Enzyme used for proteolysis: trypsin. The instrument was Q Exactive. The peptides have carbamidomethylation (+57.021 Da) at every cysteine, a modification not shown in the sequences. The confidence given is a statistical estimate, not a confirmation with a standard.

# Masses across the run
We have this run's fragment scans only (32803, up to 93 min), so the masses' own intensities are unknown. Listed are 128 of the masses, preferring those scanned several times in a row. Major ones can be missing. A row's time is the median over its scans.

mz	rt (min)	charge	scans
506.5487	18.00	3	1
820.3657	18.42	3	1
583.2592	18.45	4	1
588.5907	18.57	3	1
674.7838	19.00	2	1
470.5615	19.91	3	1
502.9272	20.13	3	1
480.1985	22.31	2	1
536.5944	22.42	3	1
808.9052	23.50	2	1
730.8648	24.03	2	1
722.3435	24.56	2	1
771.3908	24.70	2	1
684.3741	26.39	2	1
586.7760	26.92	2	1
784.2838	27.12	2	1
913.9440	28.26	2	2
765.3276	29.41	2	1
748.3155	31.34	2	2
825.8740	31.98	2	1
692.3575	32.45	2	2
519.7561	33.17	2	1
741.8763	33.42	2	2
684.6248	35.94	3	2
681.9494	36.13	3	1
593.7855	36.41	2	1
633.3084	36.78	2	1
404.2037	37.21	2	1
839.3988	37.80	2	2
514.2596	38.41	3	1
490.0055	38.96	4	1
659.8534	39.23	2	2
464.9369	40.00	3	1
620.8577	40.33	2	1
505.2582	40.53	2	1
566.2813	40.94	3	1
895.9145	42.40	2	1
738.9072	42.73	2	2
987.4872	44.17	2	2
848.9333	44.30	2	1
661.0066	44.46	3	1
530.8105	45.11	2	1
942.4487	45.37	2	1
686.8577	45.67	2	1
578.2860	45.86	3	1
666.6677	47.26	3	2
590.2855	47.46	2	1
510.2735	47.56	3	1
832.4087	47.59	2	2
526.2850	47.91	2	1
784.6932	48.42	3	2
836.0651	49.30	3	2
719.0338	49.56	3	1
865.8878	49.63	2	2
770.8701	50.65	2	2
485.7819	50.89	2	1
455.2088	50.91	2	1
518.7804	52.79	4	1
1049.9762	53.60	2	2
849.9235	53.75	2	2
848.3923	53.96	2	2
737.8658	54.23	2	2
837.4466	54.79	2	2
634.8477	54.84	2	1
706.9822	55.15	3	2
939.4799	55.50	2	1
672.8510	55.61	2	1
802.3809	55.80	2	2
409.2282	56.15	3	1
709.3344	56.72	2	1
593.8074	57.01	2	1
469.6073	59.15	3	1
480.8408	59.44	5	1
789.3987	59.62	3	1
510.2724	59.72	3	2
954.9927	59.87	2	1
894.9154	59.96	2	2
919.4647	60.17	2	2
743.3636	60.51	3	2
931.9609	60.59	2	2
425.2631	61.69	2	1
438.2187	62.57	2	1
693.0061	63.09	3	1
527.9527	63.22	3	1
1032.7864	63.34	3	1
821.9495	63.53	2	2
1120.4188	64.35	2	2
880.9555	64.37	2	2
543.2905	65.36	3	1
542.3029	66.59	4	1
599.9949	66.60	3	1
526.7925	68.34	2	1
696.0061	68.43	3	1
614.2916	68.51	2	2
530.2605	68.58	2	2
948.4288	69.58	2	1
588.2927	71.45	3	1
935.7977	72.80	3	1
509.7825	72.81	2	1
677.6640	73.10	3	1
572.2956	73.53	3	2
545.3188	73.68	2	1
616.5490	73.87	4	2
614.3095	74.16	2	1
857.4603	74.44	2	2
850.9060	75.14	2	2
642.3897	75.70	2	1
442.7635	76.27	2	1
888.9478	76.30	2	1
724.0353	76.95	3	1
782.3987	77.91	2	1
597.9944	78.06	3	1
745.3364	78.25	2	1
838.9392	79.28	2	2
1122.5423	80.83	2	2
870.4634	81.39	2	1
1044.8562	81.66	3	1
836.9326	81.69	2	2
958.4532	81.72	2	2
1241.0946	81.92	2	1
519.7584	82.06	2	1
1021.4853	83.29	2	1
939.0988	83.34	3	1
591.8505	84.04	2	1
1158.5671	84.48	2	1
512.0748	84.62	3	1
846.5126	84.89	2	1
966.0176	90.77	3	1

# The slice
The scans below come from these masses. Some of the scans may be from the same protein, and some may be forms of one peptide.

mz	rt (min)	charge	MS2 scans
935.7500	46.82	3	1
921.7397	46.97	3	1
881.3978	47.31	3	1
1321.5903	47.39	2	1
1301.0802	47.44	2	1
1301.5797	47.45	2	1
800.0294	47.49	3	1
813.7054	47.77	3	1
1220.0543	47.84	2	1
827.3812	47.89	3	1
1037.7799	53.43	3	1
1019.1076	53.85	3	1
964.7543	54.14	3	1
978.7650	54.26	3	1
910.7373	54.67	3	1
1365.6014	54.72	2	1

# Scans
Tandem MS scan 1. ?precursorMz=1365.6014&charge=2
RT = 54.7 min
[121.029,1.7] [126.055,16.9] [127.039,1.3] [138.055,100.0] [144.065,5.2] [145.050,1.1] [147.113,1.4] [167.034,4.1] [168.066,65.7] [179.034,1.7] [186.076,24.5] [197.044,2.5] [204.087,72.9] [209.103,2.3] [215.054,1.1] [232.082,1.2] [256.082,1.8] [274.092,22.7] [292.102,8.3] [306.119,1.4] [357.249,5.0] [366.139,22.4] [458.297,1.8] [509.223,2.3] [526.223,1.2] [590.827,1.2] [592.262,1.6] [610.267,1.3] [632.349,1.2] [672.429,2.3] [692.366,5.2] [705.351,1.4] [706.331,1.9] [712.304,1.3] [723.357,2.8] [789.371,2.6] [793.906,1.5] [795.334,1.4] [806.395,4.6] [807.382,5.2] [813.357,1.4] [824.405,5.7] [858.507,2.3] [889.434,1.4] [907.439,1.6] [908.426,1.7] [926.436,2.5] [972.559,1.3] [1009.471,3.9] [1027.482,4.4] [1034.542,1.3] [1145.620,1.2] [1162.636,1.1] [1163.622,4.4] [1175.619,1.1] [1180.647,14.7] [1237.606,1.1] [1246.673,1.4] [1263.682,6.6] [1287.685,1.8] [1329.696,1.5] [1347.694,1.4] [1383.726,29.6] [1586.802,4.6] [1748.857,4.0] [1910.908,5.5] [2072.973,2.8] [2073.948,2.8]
Proposed peptide: HAN(+1548.54)WTLTPLK picked at isotope +1
Probability correct: 0.90
Peak labels: 138.055 -> ox HexNAc fragment | 204.087 -> ox HexNAc | 168.066 -> ox HexNAc-2H2O | 1383.726 -> Y1+ | 186.076 -> ox HexNAc-H2O | 274.092 -> ox NeuAc-H2O | 366.139 -> ox HexHexNAc | 1180.647 -> Y0+ | 292.102 -> ox NeuAc | 824.405 -> b7+ | 1910.908 -> Y4+ | 144.065 -> ox HexNAc fragment | 692.366 -> Y1++ | 807.382 -> b7-NH3+ | 357.249 -> y3+ | 1586.802 -> Y2+ | 806.395 -> b7-H2O+ | 1748.857 -> Y3+ | 723.357 -> b6+ | 2072.973 -> Y5+ | 858.507 -> y7+ | 509.223 -> b4+ | 672.429 -> y6+ | 209.103 -> b2+ | 706.331 -> b6-NH3+ | 458.297 -> y4+ | 592.262 -> b5-H2O+ | 793.906 -> Y2++ | 147.113 -> y1+ | 306.119 -> b3-NH3+ | 705.351 -> b6-H2O+ | 610.267 -> b5+ | 972.559 -> y8+ | 1034.542 -> b9+ | 590.827 -> Y0++

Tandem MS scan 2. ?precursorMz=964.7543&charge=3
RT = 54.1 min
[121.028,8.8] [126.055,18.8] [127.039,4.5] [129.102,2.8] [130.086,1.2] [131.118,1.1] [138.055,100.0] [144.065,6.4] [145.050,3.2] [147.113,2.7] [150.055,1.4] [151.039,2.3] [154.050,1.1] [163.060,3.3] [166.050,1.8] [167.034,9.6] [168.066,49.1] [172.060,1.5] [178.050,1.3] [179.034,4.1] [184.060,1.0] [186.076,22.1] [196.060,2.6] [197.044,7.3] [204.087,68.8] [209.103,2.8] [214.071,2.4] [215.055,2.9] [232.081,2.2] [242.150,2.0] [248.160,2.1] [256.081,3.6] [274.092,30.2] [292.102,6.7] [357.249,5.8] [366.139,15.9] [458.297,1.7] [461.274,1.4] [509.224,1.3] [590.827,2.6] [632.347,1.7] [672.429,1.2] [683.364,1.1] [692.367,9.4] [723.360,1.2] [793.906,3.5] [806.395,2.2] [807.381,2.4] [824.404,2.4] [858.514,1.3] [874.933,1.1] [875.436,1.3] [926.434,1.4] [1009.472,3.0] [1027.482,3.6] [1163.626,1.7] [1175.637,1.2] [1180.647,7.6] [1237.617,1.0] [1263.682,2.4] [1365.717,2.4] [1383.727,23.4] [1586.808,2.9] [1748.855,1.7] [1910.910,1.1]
Proposed peptide: HAN(+1710.60)WTLTPLK picked at isotope +1
Probability correct: 0.90
Peak labels: 138.055 -> ox HexNAc fragment | 204.087 -> ox HexNAc | 168.066 -> ox HexNAc-2H2O | 274.092 -> ox NeuAc-H2O | 1383.727 -> Y1+ | 186.076 -> ox HexNAc-H2O | 366.139 -> ox HexHexNAc | 692.367 -> Y1++ | 1180.647 -> Y0+ | 292.102 -> ox NeuAc | 144.065 -> ox HexNAc fragment | 357.249 -> y3+ | 793.906 -> Y2++ | 1586.808 -> Y2+ | 209.103 -> b2+ | 129.102 -> y1-H2O+ | 147.113 -> y1+ | 590.827 -> Y0++ | 824.404 -> b7+ | 807.381 -> b7-NH3+ | 806.395 -> b7-H2O+ | 458.297 -> y4+ | 1748.855 -> Y3+ | 858.514 -> y7+ | 509.224 -> b4+ | 875.436 -> Y3++ M+1 | 130.086 -> y1-NH3+ | 723.360 -> b6+ | 672.429 -> y6+ | 1910.910 -> Y4+ | 874.933 -> Y3++

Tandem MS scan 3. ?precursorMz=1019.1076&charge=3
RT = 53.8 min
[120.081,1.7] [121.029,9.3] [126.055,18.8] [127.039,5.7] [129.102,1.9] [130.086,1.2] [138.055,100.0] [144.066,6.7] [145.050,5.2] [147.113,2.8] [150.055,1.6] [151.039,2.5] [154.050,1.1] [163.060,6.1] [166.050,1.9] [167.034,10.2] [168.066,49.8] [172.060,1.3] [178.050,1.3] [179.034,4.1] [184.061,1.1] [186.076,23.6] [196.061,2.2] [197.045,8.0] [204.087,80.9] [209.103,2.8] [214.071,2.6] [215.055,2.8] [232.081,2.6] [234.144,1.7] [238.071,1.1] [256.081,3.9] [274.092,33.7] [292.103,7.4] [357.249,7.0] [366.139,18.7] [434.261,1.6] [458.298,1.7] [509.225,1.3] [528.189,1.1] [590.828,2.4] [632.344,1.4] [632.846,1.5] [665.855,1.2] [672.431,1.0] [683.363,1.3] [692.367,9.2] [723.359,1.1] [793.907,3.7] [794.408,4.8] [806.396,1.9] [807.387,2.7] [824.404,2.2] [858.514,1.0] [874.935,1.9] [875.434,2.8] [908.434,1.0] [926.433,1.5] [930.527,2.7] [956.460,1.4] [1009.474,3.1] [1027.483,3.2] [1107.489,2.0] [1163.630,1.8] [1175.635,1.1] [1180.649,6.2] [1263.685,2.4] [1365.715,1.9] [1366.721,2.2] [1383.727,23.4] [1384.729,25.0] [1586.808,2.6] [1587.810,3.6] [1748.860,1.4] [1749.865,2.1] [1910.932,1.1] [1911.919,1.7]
Proposed peptide: HAN(+1872.65)WTLTPLK picked at isotope +2
Probability correct: 0.90
Peak labels: 138.055 -> ox HexNAc fragment | 204.087 -> ox HexNAc | 168.066 -> ox HexNAc-2H2O | 274.092 -> ox NeuAc-H2O | 1384.729 -> Y1+ M+1 | 186.076 -> ox HexNAc-H2O | 1383.727 -> Y1+ | 366.139 -> ox HexHexNAc | 692.367 -> Y1++ | 292.103 -> ox NeuAc | 357.249 -> y3+ | 144.066 -> ox HexNAc fragment | 1180.649 -> Y0+ | 794.408 -> Y2++ M+1 | 793.907 -> Y2++ | 1587.810 -> Y2+ M+1 | 147.113 -> y1+ | 875.434 -> Y3++ M+1 | 209.103 -> b2+ | 807.387 -> b7-NH3+ | 1586.808 -> Y2+ | 590.828 -> Y0++ | 824.404 -> b7+ | 1749.865 -> Y3+ M+1 | 129.102 -> y1-H2O+ | 806.396 -> b7-H2O+ | 874.935 -> Y3++ | 458.298 -> y4+ | 1748.860 -> Y3+ | 509.225 -> b4+ | 130.086 -> y1-NH3+ | 723.359 -> b6+ | 528.189 -> ox Hex2HexNAc | 672.431 -> y6+ | 858.514 -> y7+

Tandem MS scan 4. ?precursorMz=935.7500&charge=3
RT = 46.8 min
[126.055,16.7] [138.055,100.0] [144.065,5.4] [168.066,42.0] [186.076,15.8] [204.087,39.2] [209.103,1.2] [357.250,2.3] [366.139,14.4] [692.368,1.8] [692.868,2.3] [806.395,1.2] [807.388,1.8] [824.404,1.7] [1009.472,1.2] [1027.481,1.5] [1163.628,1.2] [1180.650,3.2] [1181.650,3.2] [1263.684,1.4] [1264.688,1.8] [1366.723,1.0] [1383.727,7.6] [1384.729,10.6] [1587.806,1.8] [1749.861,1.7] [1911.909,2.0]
Proposed peptide: HAN(+1622.58)WTLTPLK picked at isotope +2
Probability correct: 0.90
Peak labels: 138.055 -> ox HexNAc fragment | 168.066 -> ox HexNAc-2H2O | 204.087 -> ox HexNAc | 186.076 -> ox HexNAc-H2O | 366.139 -> ox HexHexNAc | 1384.729 -> Y1+ M+1 | 1383.727 -> Y1+ | 144.065 -> ox HexNAc fragment | 1181.650 -> Y0+ M+1 | 1180.650 -> Y0+ | 357.250 -> y3+ | 692.868 -> Y1++ M+1 | 692.368 -> Y1++ | 807.388 -> b7-NH3+ | 824.404 -> b7+ | 806.395 -> b7-H2O+ | 209.103 -> b2+

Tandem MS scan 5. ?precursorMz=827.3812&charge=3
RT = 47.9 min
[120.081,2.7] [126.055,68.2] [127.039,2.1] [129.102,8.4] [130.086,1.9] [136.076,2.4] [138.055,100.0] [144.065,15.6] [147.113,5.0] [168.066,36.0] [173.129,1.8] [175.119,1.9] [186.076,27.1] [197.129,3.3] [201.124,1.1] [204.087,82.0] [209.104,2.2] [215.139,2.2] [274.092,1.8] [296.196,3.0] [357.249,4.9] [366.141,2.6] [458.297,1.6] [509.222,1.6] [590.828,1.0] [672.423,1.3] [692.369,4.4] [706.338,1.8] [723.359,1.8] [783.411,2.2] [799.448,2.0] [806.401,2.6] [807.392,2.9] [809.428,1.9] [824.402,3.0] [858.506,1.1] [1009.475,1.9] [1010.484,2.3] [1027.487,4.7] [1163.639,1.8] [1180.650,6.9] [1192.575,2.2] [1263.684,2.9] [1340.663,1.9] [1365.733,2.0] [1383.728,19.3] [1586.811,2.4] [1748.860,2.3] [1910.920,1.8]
Proposed peptide: HAN(+1298.48)WTLTPLK picked at isotope +1
Probability correct: 0.90
Peak labels: 138.055 -> ox HexNAc fragment | 204.087 -> ox HexNAc | 168.066 -> ox HexNAc-2H2O | 186.076 -> ox HexNAc-H2O | 1383.728 -> Y1+ | 144.065 -> ox HexNAc fragment | 129.102 -> y1-H2O+ | 1180.650 -> Y0+ | 147.113 -> y1+ | 357.249 -> y3+ | 692.369 -> Y1++ | 197.129 -> internal TL-H2O | 824.402 -> b7+ | 807.392 -> b7-NH3+ | 366.141 -> ox HexHexNAc | 806.401 -> b7-H2O+ | 1586.811 -> Y2+ | 1748.860 -> Y3+ | 209.104 -> b2+ | 215.139 -> internal TL | 130.086 -> y1-NH3+ | 723.359 -> b6+ | 706.338 -> b6-NH3+ | 1910.920 -> Y4+ | 509.222 -> b4+ | 458.297 -> y4+ | 672.423 -> y6+ | 858.506 -> y7+ | 590.828 -> Y0++

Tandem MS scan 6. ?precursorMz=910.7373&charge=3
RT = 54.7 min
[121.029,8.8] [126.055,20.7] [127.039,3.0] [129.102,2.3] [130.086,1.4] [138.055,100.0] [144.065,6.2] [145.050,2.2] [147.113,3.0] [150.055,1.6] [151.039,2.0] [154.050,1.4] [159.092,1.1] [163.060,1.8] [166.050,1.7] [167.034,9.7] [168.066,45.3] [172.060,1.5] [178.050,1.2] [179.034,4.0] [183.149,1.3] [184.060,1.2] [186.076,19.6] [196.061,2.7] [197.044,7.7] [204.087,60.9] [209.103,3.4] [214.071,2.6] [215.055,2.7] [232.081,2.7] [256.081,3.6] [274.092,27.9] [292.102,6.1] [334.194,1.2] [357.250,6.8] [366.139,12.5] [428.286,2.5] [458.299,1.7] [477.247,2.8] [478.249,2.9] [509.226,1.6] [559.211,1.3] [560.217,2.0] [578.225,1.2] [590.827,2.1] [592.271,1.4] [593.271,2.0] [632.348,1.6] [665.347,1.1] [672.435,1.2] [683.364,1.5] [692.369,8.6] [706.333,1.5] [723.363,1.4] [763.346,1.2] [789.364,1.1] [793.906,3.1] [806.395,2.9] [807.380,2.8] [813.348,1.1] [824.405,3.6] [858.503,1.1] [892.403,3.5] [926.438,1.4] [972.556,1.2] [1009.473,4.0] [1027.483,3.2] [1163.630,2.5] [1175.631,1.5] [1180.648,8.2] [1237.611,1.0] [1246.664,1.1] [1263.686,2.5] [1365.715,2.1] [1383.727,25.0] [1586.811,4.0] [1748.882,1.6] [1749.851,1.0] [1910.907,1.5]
Proposed peptide: HAN(+1548.54)WTLTPLK picked at isotope +1
Probability correct: 0.90
Peak labels: 138.055 -> ox HexNAc fragment | 204.087 -> ox HexNAc | 168.066 -> ox HexNAc-2H2O | 274.092 -> ox NeuAc-H2O | 1383.727 -> Y1+ | 186.076 -> ox HexNAc-H2O | 366.139 -> ox HexHexNAc | 692.369 -> Y1++ | 1180.648 -> Y0+ | 357.250 -> y3+ | 144.065 -> ox HexNAc fragment | 292.102 -> ox NeuAc | 1586.811 -> Y2+ | 824.405 -> b7+ | 209.103 -> b2+ | 793.906 -> Y2++ | 147.113 -> y1+ | 806.395 -> b7-H2O+ | 807.380 -> b7-NH3+ | 129.102 -> y1-H2O+ | 590.827 -> Y0++ | 593.271 -> b5-H2O+ M+1 | 458.299 -> y4+ | 1748.882 -> Y3+ | 509.226 -> b4+ | 1910.907 -> Y4+ | 706.333 -> b6-NH3+ | 592.271 -> b5-H2O+ | 130.086 -> y1-NH3+ | 723.363 -> b6+ | 672.435 -> y6+ | 972.556 -> y8+ | 858.503 -> y7+ | 159.092 -> imm. W

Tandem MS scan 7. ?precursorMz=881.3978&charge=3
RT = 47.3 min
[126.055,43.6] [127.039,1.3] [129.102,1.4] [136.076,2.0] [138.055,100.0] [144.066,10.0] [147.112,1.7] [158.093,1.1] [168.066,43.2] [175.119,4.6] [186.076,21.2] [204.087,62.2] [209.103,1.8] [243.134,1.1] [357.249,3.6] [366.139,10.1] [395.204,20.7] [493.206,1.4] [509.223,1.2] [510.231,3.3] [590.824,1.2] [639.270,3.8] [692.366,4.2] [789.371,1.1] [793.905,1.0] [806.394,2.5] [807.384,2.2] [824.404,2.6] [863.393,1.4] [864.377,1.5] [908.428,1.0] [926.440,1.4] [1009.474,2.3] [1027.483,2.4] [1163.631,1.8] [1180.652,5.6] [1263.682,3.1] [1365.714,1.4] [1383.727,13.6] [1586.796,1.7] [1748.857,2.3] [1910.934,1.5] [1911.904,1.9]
Proposed peptide: HAN(+1460.53)WTLTPLK picked at isotope +1
Probability correct: 0.90
Peak labels: 138.055 -> ox HexNAc fragment | 204.087 -> ox HexNAc | 168.066 -> ox HexNAc-2H2O | 186.076 -> ox HexNAc-H2O | 1383.727 -> Y1+ | 366.139 -> ox HexHexNAc | 144.066 -> ox HexNAc fragment | 1180.652 -> Y0+ | 692.366 -> Y1++ | 357.249 -> y3+ | 510.231 -> b4+ M+1 | 824.404 -> b7+ | 806.394 -> b7-H2O+ | 1748.857 -> Y3+ | 807.384 -> b7-NH3+ | 209.103 -> b2+ | 1586.796 -> Y2+ | 147.112 -> y1+ | 129.102 -> y1-H2O+ | 509.223 -> b4+ | 590.824 -> Y0++ | 793.905 -> Y2++

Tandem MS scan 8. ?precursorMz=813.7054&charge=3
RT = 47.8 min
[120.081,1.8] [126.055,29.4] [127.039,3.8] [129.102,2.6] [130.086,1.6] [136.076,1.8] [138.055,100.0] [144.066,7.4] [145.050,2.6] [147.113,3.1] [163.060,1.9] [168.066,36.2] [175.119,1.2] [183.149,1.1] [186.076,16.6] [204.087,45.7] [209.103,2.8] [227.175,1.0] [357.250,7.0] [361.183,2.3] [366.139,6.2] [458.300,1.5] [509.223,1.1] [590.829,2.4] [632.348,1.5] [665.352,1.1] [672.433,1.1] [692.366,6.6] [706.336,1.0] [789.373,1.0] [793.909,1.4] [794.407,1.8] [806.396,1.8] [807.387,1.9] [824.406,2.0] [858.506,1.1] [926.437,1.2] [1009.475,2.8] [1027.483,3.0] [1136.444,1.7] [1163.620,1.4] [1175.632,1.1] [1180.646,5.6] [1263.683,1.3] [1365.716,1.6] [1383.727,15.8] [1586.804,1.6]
Proposed peptide: HAN(+1257.45)WTLTPLK picked at isotope +1
Probability correct: 0.90
Peak labels: 138.055 -> ox HexNAc fragment | 204.087 -> ox HexNAc | 168.066 -> ox HexNAc-2H2O | 186.076 -> ox HexNAc-H2O | 1383.727 -> Y1+ | 144.066 -> ox HexNAc fragment | 357.250 -> y3+ | 692.366 -> Y1++ | 366.139 -> ox HexHexNAc | 1180.646 -> Y0+ | 147.113 -> y1+ | 209.103 -> b2+ | 129.102 -> y1-H2O+ | 590.829 -> Y0++ | 824.406 -> b7+ | 807.387 -> b7-NH3+ | 806.396 -> b7-H2O+ | 794.407 -> Y2++ M+1 | 1586.804 -> Y2+ | 130.086 -> y1-NH3+ | 458.300 -> y4+ | 793.909 -> Y2++ | 509.223 -> b4+ | 858.506 -> y7+ | 672.433 -> y6+ | 706.336 -> b6-NH3+

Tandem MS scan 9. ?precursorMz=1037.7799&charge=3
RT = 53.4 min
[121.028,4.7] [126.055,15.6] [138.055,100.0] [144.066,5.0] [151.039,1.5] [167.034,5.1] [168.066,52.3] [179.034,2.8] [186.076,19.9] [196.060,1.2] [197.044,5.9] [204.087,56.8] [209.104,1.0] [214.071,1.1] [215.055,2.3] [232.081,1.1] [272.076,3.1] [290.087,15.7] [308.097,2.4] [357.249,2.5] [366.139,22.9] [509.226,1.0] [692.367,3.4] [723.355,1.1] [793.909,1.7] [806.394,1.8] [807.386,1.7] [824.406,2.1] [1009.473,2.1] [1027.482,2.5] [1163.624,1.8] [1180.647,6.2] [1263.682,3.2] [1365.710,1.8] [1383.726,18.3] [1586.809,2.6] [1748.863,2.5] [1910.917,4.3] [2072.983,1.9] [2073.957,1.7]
Proposed peptide: HAN(+1929.67)WTLTPLK picked at isotope +1
Probability correct: 0.90
Peak labels: 138.055 -> ox HexNAc fragment | 204.087 -> ox HexNAc | 168.066 -> ox HexNAc-2H2O | 366.139 -> ox HexHexNAc | 186.076 -> ox HexNAc-H2O | 1383.726 -> Y1+ | 290.087 -> ox NeuGc-H2O | 1180.647 -> Y0+ | 144.066 -> ox HexNAc fragment | 1910.917 -> Y4+ | 692.367 -> Y1++ | 1586.809 -> Y2+ | 357.249 -> y3+ | 1748.863 -> Y3+ | 308.097 -> ox NeuGc | 824.406 -> b7+ | 2072.983 -> Y5+ | 806.394 -> b7-H2O+ | 793.909 -> Y2++ | 807.386 -> b7-NH3+ | 723.355 -> b6+ | 509.226 -> b4+ | 209.104 -> b2+

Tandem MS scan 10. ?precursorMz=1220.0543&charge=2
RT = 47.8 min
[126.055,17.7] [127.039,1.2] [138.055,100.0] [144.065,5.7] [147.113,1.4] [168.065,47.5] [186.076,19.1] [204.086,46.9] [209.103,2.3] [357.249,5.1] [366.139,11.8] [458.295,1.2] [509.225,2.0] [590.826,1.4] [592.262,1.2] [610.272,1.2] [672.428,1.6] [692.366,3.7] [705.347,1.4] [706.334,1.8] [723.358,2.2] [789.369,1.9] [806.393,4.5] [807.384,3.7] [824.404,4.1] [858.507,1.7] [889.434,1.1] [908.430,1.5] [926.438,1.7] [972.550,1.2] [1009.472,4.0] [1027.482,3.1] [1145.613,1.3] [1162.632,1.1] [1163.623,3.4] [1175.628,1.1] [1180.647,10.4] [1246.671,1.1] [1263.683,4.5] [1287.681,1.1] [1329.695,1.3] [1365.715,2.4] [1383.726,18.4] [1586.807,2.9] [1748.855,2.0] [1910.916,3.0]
Proposed peptide: HAN(+1257.45)WTLTPLK picked at isotope +1
Probability correct: 0.90
Peak labels: 138.055 -> ox HexNAc fragment | 168.065 -> ox HexNAc-2H2O | 204.086 -> ox HexNAc | 186.076 -> ox HexNAc-H2O | 1383.726 -> Y1+ | 366.139 -> ox HexHexNAc | 1180.647 -> Y0+ | 144.065 -> ox HexNAc fragment | 357.249 -> y3+ | 806.393 -> b7-H2O+ | 824.404 -> b7+ | 692.366 -> Y1++ | 807.384 -> b7-NH3+ | 1910.916 -> Y4+ | 1586.807 -> Y2+ | 209.103 -> b2+ | 723.358 -> b6+ | 1748.855 -> Y3+ | 509.225 -> b4+ | 706.334 -> b6-NH3+ | 858.507 -> y7+ | 672.428 -> y6+ | 590.826 -> Y0++ | 147.113 -> y1+ | 705.347 -> b6-H2O+ | 592.262 -> b5-H2O+ | 610.272 -> b5+ | 458.295 -> y4+ | 972.550 -> y8+

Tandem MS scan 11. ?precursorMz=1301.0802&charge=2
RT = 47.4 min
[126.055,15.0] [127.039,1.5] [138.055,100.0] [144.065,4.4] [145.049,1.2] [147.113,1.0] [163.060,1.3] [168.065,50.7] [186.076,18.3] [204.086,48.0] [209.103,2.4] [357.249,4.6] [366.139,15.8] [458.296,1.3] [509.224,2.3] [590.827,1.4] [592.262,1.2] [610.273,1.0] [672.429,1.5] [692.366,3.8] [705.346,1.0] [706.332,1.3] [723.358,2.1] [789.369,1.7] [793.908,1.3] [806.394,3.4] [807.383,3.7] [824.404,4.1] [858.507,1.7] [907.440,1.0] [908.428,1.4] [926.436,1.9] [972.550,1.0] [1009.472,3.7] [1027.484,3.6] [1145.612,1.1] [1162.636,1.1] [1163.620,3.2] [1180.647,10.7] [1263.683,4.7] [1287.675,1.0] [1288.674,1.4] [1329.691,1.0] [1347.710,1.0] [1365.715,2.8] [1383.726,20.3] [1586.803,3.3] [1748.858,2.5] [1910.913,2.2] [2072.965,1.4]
Proposed peptide: HAN(+1419.50)WTLTPLK picked at isotope +1
Probability correct: 0.90
Peak labels: 138.055 -> ox HexNAc fragment | 168.065 -> ox HexNAc-2H2O | 204.086 -> ox HexNAc | 1383.726 -> Y1+ | 186.076 -> ox HexNAc-H2O | 366.139 -> ox HexHexNAc | 1180.647 -> Y0+ | 357.249 -> y3+ | 144.065 -> ox HexNAc fragment | 824.404 -> b7+ | 692.366 -> Y1++ | 807.383 -> b7-NH3+ | 806.394 -> b7-H2O+ | 1586.803 -> Y2+ | 1748.858 -> Y3+ | 209.103 -> b2+ | 509.224 -> b4+ | 1910.913 -> Y4+ | 723.358 -> b6+ | 858.507 -> y7+ | 672.429 -> y6+ | 590.827 -> Y0++ | 2072.965 -> Y5+ | 458.296 -> y4+ | 706.332 -> b6-NH3+ | 793.908 -> Y2++ | 592.262 -> b5-H2O+ | 972.550 -> y8+ | 610.273 -> b5+ | 705.346 -> b6-H2O+ | 147.113 -> y1+

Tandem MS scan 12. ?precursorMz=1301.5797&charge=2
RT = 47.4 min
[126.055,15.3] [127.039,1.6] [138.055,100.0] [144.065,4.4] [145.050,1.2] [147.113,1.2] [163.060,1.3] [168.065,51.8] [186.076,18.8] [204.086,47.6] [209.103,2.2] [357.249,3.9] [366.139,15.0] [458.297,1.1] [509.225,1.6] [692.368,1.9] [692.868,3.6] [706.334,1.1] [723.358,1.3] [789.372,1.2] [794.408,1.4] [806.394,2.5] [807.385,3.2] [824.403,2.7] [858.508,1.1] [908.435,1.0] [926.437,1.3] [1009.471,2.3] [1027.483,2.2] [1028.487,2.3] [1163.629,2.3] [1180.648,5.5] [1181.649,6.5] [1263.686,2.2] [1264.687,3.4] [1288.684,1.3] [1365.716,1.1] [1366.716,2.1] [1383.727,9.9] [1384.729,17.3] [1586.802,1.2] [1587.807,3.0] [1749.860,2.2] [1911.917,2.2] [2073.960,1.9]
Proposed peptide: HAN(+1419.50)WTLTPLK picked at isotope +2
Probability correct: 0.90
Peak labels: 138.055 -> ox HexNAc fragment | 168.065 -> ox HexNAc-2H2O | 204.086 -> ox HexNAc | 186.076 -> ox HexNAc-H2O | 1384.729 -> Y1+ M+1 | 366.139 -> ox HexHexNAc | 1383.727 -> Y1+ | 1181.649 -> Y0+ M+1 | 1180.648 -> Y0+ | 144.065 -> ox HexNAc fragment | 357.249 -> y3+ | 692.868 -> Y1++ M+1 | 807.385 -> b7-NH3+ | 1587.807 -> Y2+ M+1 | 824.403 -> b7+ | 806.394 -> b7-H2O+ | 209.103 -> b2+ | 692.368 -> Y1++ | 509.225 -> b4+ | 723.358 -> b6+ | 1586.802 -> Y2+ | 147.113 -> y1+ | 706.334 -> b6-NH3+ | 458.297 -> y4+ | 858.508 -> y7+

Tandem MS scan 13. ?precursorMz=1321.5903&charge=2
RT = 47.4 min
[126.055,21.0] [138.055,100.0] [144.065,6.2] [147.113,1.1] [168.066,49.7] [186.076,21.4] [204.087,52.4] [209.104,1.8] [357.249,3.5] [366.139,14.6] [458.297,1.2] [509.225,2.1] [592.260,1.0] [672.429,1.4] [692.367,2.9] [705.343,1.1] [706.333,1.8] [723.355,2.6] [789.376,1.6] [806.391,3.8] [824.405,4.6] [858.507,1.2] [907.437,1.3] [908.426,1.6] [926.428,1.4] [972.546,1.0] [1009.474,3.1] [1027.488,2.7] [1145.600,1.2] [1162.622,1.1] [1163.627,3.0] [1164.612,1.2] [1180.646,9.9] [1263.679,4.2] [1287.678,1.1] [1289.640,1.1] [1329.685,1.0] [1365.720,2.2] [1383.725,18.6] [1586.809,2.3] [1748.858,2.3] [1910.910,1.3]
Proposed peptide: HAN(+1460.53)WTLTPLK picked at isotope +1
Probability correct: 0.90
Peak labels: 138.055 -> ox HexNAc fragment | 204.087 -> ox HexNAc | 168.066 -> ox HexNAc-2H2O | 186.076 -> ox HexNAc-H2O | 1383.725 -> Y1+ | 366.139 -> ox HexHexNAc | 1180.646 -> Y0+ | 144.065 -> ox HexNAc fragment | 824.405 -> b7+ | 806.391 -> b7-H2O+ | 357.249 -> y3+ | 692.367 -> Y1++ | 723.355 -> b6+ | 1748.858 -> Y3+ | 1586.809 -> Y2+ | 509.225 -> b4+ | 706.333 -> b6-NH3+ | 209.104 -> b2+ | 672.429 -> y6+ | 1910.910 -> Y4+ | 858.507 -> y7+ | 458.297 -> y4+ | 705.343 -> b6-H2O+ | 147.113 -> y1+ | 972.546 -> y8+ | 592.260 -> b5-H2O+

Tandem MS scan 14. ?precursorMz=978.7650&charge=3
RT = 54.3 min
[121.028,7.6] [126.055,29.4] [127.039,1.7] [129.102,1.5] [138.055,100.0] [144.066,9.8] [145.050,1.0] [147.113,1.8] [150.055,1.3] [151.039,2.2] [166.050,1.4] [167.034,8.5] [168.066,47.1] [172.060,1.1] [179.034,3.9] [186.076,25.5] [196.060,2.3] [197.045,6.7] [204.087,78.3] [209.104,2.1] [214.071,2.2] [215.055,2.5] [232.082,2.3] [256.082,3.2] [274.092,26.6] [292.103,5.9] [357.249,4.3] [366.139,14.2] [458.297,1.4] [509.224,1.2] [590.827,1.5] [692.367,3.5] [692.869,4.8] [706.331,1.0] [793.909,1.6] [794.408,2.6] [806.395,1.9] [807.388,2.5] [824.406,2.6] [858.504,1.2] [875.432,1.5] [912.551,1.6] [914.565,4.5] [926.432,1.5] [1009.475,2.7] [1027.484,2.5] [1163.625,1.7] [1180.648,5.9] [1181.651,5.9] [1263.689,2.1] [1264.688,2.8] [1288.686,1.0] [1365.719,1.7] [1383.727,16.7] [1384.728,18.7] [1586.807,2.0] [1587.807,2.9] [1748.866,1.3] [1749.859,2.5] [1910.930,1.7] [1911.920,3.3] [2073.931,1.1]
Proposed peptide: HAN(+1751.62)WTLTPLK picked at isotope +2
Probability correct: 0.90
Peak labels: 138.055 -> ox HexNAc fragment | 204.087 -> ox HexNAc | 168.066 -> ox HexNAc-2H2O | 274.092 -> ox NeuAc-H2O | 186.076 -> ox HexNAc-H2O | 1384.728 -> Y1+ M+1 | 1383.727 -> Y1+ | 366.139 -> ox HexHexNAc | 144.066 -> ox HexNAc fragment | 1181.651 -> Y0+ M+1 | 1180.648 -> Y0+ | 292.103 -> ox NeuAc | 692.869 -> Y1++ M+1 | 357.249 -> y3+ | 692.367 -> Y1++ | 1587.807 -> Y2+ M+1 | 794.408 -> Y2++ M+1 | 824.406 -> b7+ | 1749.859 -> Y3+ M+1 | 209.104 -> b2+ | 1586.807 -> Y2+ | 806.395 -> b7-H2O+ | 147.113 -> y1+ | 793.909 -> Y2++ | 129.102 -> y1-H2O+ | 590.827 -> Y0++ | 458.297 -> y4+ | 1748.866 -> Y3+ | 858.504 -> y7+ | 509.224 -> b4+ | 706.331 -> b6-NH3+

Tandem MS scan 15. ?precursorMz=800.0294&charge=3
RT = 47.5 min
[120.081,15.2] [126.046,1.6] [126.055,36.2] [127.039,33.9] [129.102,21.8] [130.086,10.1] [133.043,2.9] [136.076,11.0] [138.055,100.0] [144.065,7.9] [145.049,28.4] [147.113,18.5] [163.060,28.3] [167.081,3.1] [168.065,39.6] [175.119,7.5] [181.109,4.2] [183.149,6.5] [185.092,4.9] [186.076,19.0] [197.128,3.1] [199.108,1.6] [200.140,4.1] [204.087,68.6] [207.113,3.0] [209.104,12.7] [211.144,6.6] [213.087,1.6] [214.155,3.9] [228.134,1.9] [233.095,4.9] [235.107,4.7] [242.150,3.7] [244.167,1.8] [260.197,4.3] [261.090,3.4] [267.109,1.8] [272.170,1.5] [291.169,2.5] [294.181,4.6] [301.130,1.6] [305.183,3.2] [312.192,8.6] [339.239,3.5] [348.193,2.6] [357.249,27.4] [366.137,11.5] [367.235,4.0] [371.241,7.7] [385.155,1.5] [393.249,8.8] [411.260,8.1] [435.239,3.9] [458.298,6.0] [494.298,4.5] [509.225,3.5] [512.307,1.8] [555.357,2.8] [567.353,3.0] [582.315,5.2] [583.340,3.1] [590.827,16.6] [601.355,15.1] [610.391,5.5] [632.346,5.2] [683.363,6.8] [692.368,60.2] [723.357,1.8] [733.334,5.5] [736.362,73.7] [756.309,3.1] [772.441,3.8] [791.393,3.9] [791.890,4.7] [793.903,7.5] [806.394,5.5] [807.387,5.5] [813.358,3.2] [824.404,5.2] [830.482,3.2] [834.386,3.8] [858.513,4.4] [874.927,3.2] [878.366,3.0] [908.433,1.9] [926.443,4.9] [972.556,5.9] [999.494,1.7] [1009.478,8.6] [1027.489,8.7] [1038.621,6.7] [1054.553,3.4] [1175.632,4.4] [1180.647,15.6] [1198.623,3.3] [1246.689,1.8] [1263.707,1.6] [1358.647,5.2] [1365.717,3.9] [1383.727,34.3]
Proposed peptide: HAN(+1216.42)WTLTPLK picked at isotope +1
Probability correct: 0.90
Peak labels: 138.055 -> ox HexNAc fragment | 204.087 -> ox HexNAc | 692.368 -> Y1++ | 168.065 -> ox HexNAc-2H2O | 1383.727 -> Y1+ | 357.249 -> y3+ | 129.102 -> y1-H2O+ | 186.076 -> ox HexNAc-H2O | 147.113 -> y1+ | 590.827 -> Y0++ | 1180.647 -> Y0+ | 209.104 -> b2+ | 366.137 -> ox HexHexNAc | 130.086 -> y1-NH3+ | 312.192 -> internal LTP | 144.065 -> ox HexNAc fragment | 793.903 -> Y2++ | 211.144 -> internal PL | 183.149 -> internal PL-CO | 458.298 -> y4+ | 972.556 -> y8+ | 807.387 -> b7-NH3+ | 806.394 -> b7-H2O+ | 824.404 -> b7+ | 294.181 -> internal LTP-H2O | 858.513 -> y7+ | 260.197 -> y2+ | 181.109 -> a2+ | 339.239 -> y3-H2O+ | 509.225 -> b4+ | 874.927 -> Y3++ | 723.357 -> b6+ | 301.130 -> internal NW | 199.108 -> internal TP

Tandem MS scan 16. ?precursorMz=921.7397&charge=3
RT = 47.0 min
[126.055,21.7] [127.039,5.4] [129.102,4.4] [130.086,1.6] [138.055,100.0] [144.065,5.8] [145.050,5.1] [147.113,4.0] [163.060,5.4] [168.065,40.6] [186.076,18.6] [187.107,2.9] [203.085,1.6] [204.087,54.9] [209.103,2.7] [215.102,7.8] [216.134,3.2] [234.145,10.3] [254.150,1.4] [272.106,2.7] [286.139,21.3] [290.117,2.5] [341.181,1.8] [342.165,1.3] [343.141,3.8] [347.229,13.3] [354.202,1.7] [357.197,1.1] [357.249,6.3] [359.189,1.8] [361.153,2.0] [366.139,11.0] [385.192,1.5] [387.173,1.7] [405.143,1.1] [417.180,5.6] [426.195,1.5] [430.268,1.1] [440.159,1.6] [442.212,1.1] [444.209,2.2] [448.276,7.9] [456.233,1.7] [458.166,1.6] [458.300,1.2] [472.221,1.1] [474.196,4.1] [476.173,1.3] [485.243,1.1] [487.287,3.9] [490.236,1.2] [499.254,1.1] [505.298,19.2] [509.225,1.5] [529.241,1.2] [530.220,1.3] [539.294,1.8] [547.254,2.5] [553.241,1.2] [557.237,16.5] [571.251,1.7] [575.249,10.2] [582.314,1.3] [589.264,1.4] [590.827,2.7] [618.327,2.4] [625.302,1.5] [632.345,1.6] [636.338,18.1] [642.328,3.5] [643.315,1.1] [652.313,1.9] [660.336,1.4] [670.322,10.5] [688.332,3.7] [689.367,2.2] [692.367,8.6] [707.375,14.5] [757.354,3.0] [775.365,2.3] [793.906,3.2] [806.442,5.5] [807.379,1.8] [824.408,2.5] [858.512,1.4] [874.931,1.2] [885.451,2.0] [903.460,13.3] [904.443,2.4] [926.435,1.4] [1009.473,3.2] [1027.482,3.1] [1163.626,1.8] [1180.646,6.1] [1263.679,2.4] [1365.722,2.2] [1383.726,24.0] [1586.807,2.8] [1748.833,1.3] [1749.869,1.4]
Proposed peptide: HAN(+1581.56)WTLTPLK picked at isotope +1
Probability correct: 0.90
Peak labels: 138.055 -> ox HexNAc fragment | 204.087 -> ox HexNAc | 168.065 -> ox HexNAc-2H2O | 1383.726 -> Y1+ | 186.076 -> ox HexNAc-H2O | 366.139 -> ox HexHexNAc | 692.367 -> Y1++ | 357.249 -> y3+ | 1180.646 -> Y0+ | 144.065 -> ox HexNAc fragment | 129.102 -> y1-H2O+ | 147.113 -> y1+ | 793.906 -> Y2++ | 1586.807 -> Y2+ | 209.103 -> b2+ | 590.827 -> Y0++ | 824.408 -> b7+ | 904.443 -> b8-NH3+ | 807.379 -> b7-NH3+ | 130.086 -> y1-NH3+ | 509.225 -> b4+ | 858.512 -> y7+ | 874.931 -> Y3++ | 458.300 -> y4+

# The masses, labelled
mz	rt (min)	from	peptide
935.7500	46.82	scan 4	HAN(+1622.58)WTLTPLK picked at isotope +2
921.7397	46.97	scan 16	HAN(+1581.56)WTLTPLK picked at isotope +1
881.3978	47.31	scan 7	HAN(+1460.53)WTLTPLK picked at isotope +1
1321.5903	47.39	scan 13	HAN(+1460.53)WTLTPLK picked at isotope +1
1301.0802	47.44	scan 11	HAN(+1419.50)WTLTPLK picked at isotope +1
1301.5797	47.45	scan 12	HAN(+1419.50)WTLTPLK picked at isotope +2
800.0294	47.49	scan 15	HAN(+1216.42)WTLTPLK picked at isotope +1
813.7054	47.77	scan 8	HAN(+1257.45)WTLTPLK picked at isotope +1
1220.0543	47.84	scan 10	HAN(+1257.45)WTLTPLK picked at isotope +1
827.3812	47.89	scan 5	HAN(+1298.48)WTLTPLK picked at isotope +1
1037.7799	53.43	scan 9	HAN(+1929.67)WTLTPLK picked at isotope +1
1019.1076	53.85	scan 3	HAN(+1872.65)WTLTPLK picked at isotope +2
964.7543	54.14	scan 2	HAN(+1710.60)WTLTPLK picked at isotope +1
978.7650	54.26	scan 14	HAN(+1751.62)WTLTPLK picked at isotope +2
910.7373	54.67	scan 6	HAN(+1548.54)WTLTPLK picked at isotope +1
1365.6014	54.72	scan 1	HAN(+1548.54)WTLTPLK picked at isotope +1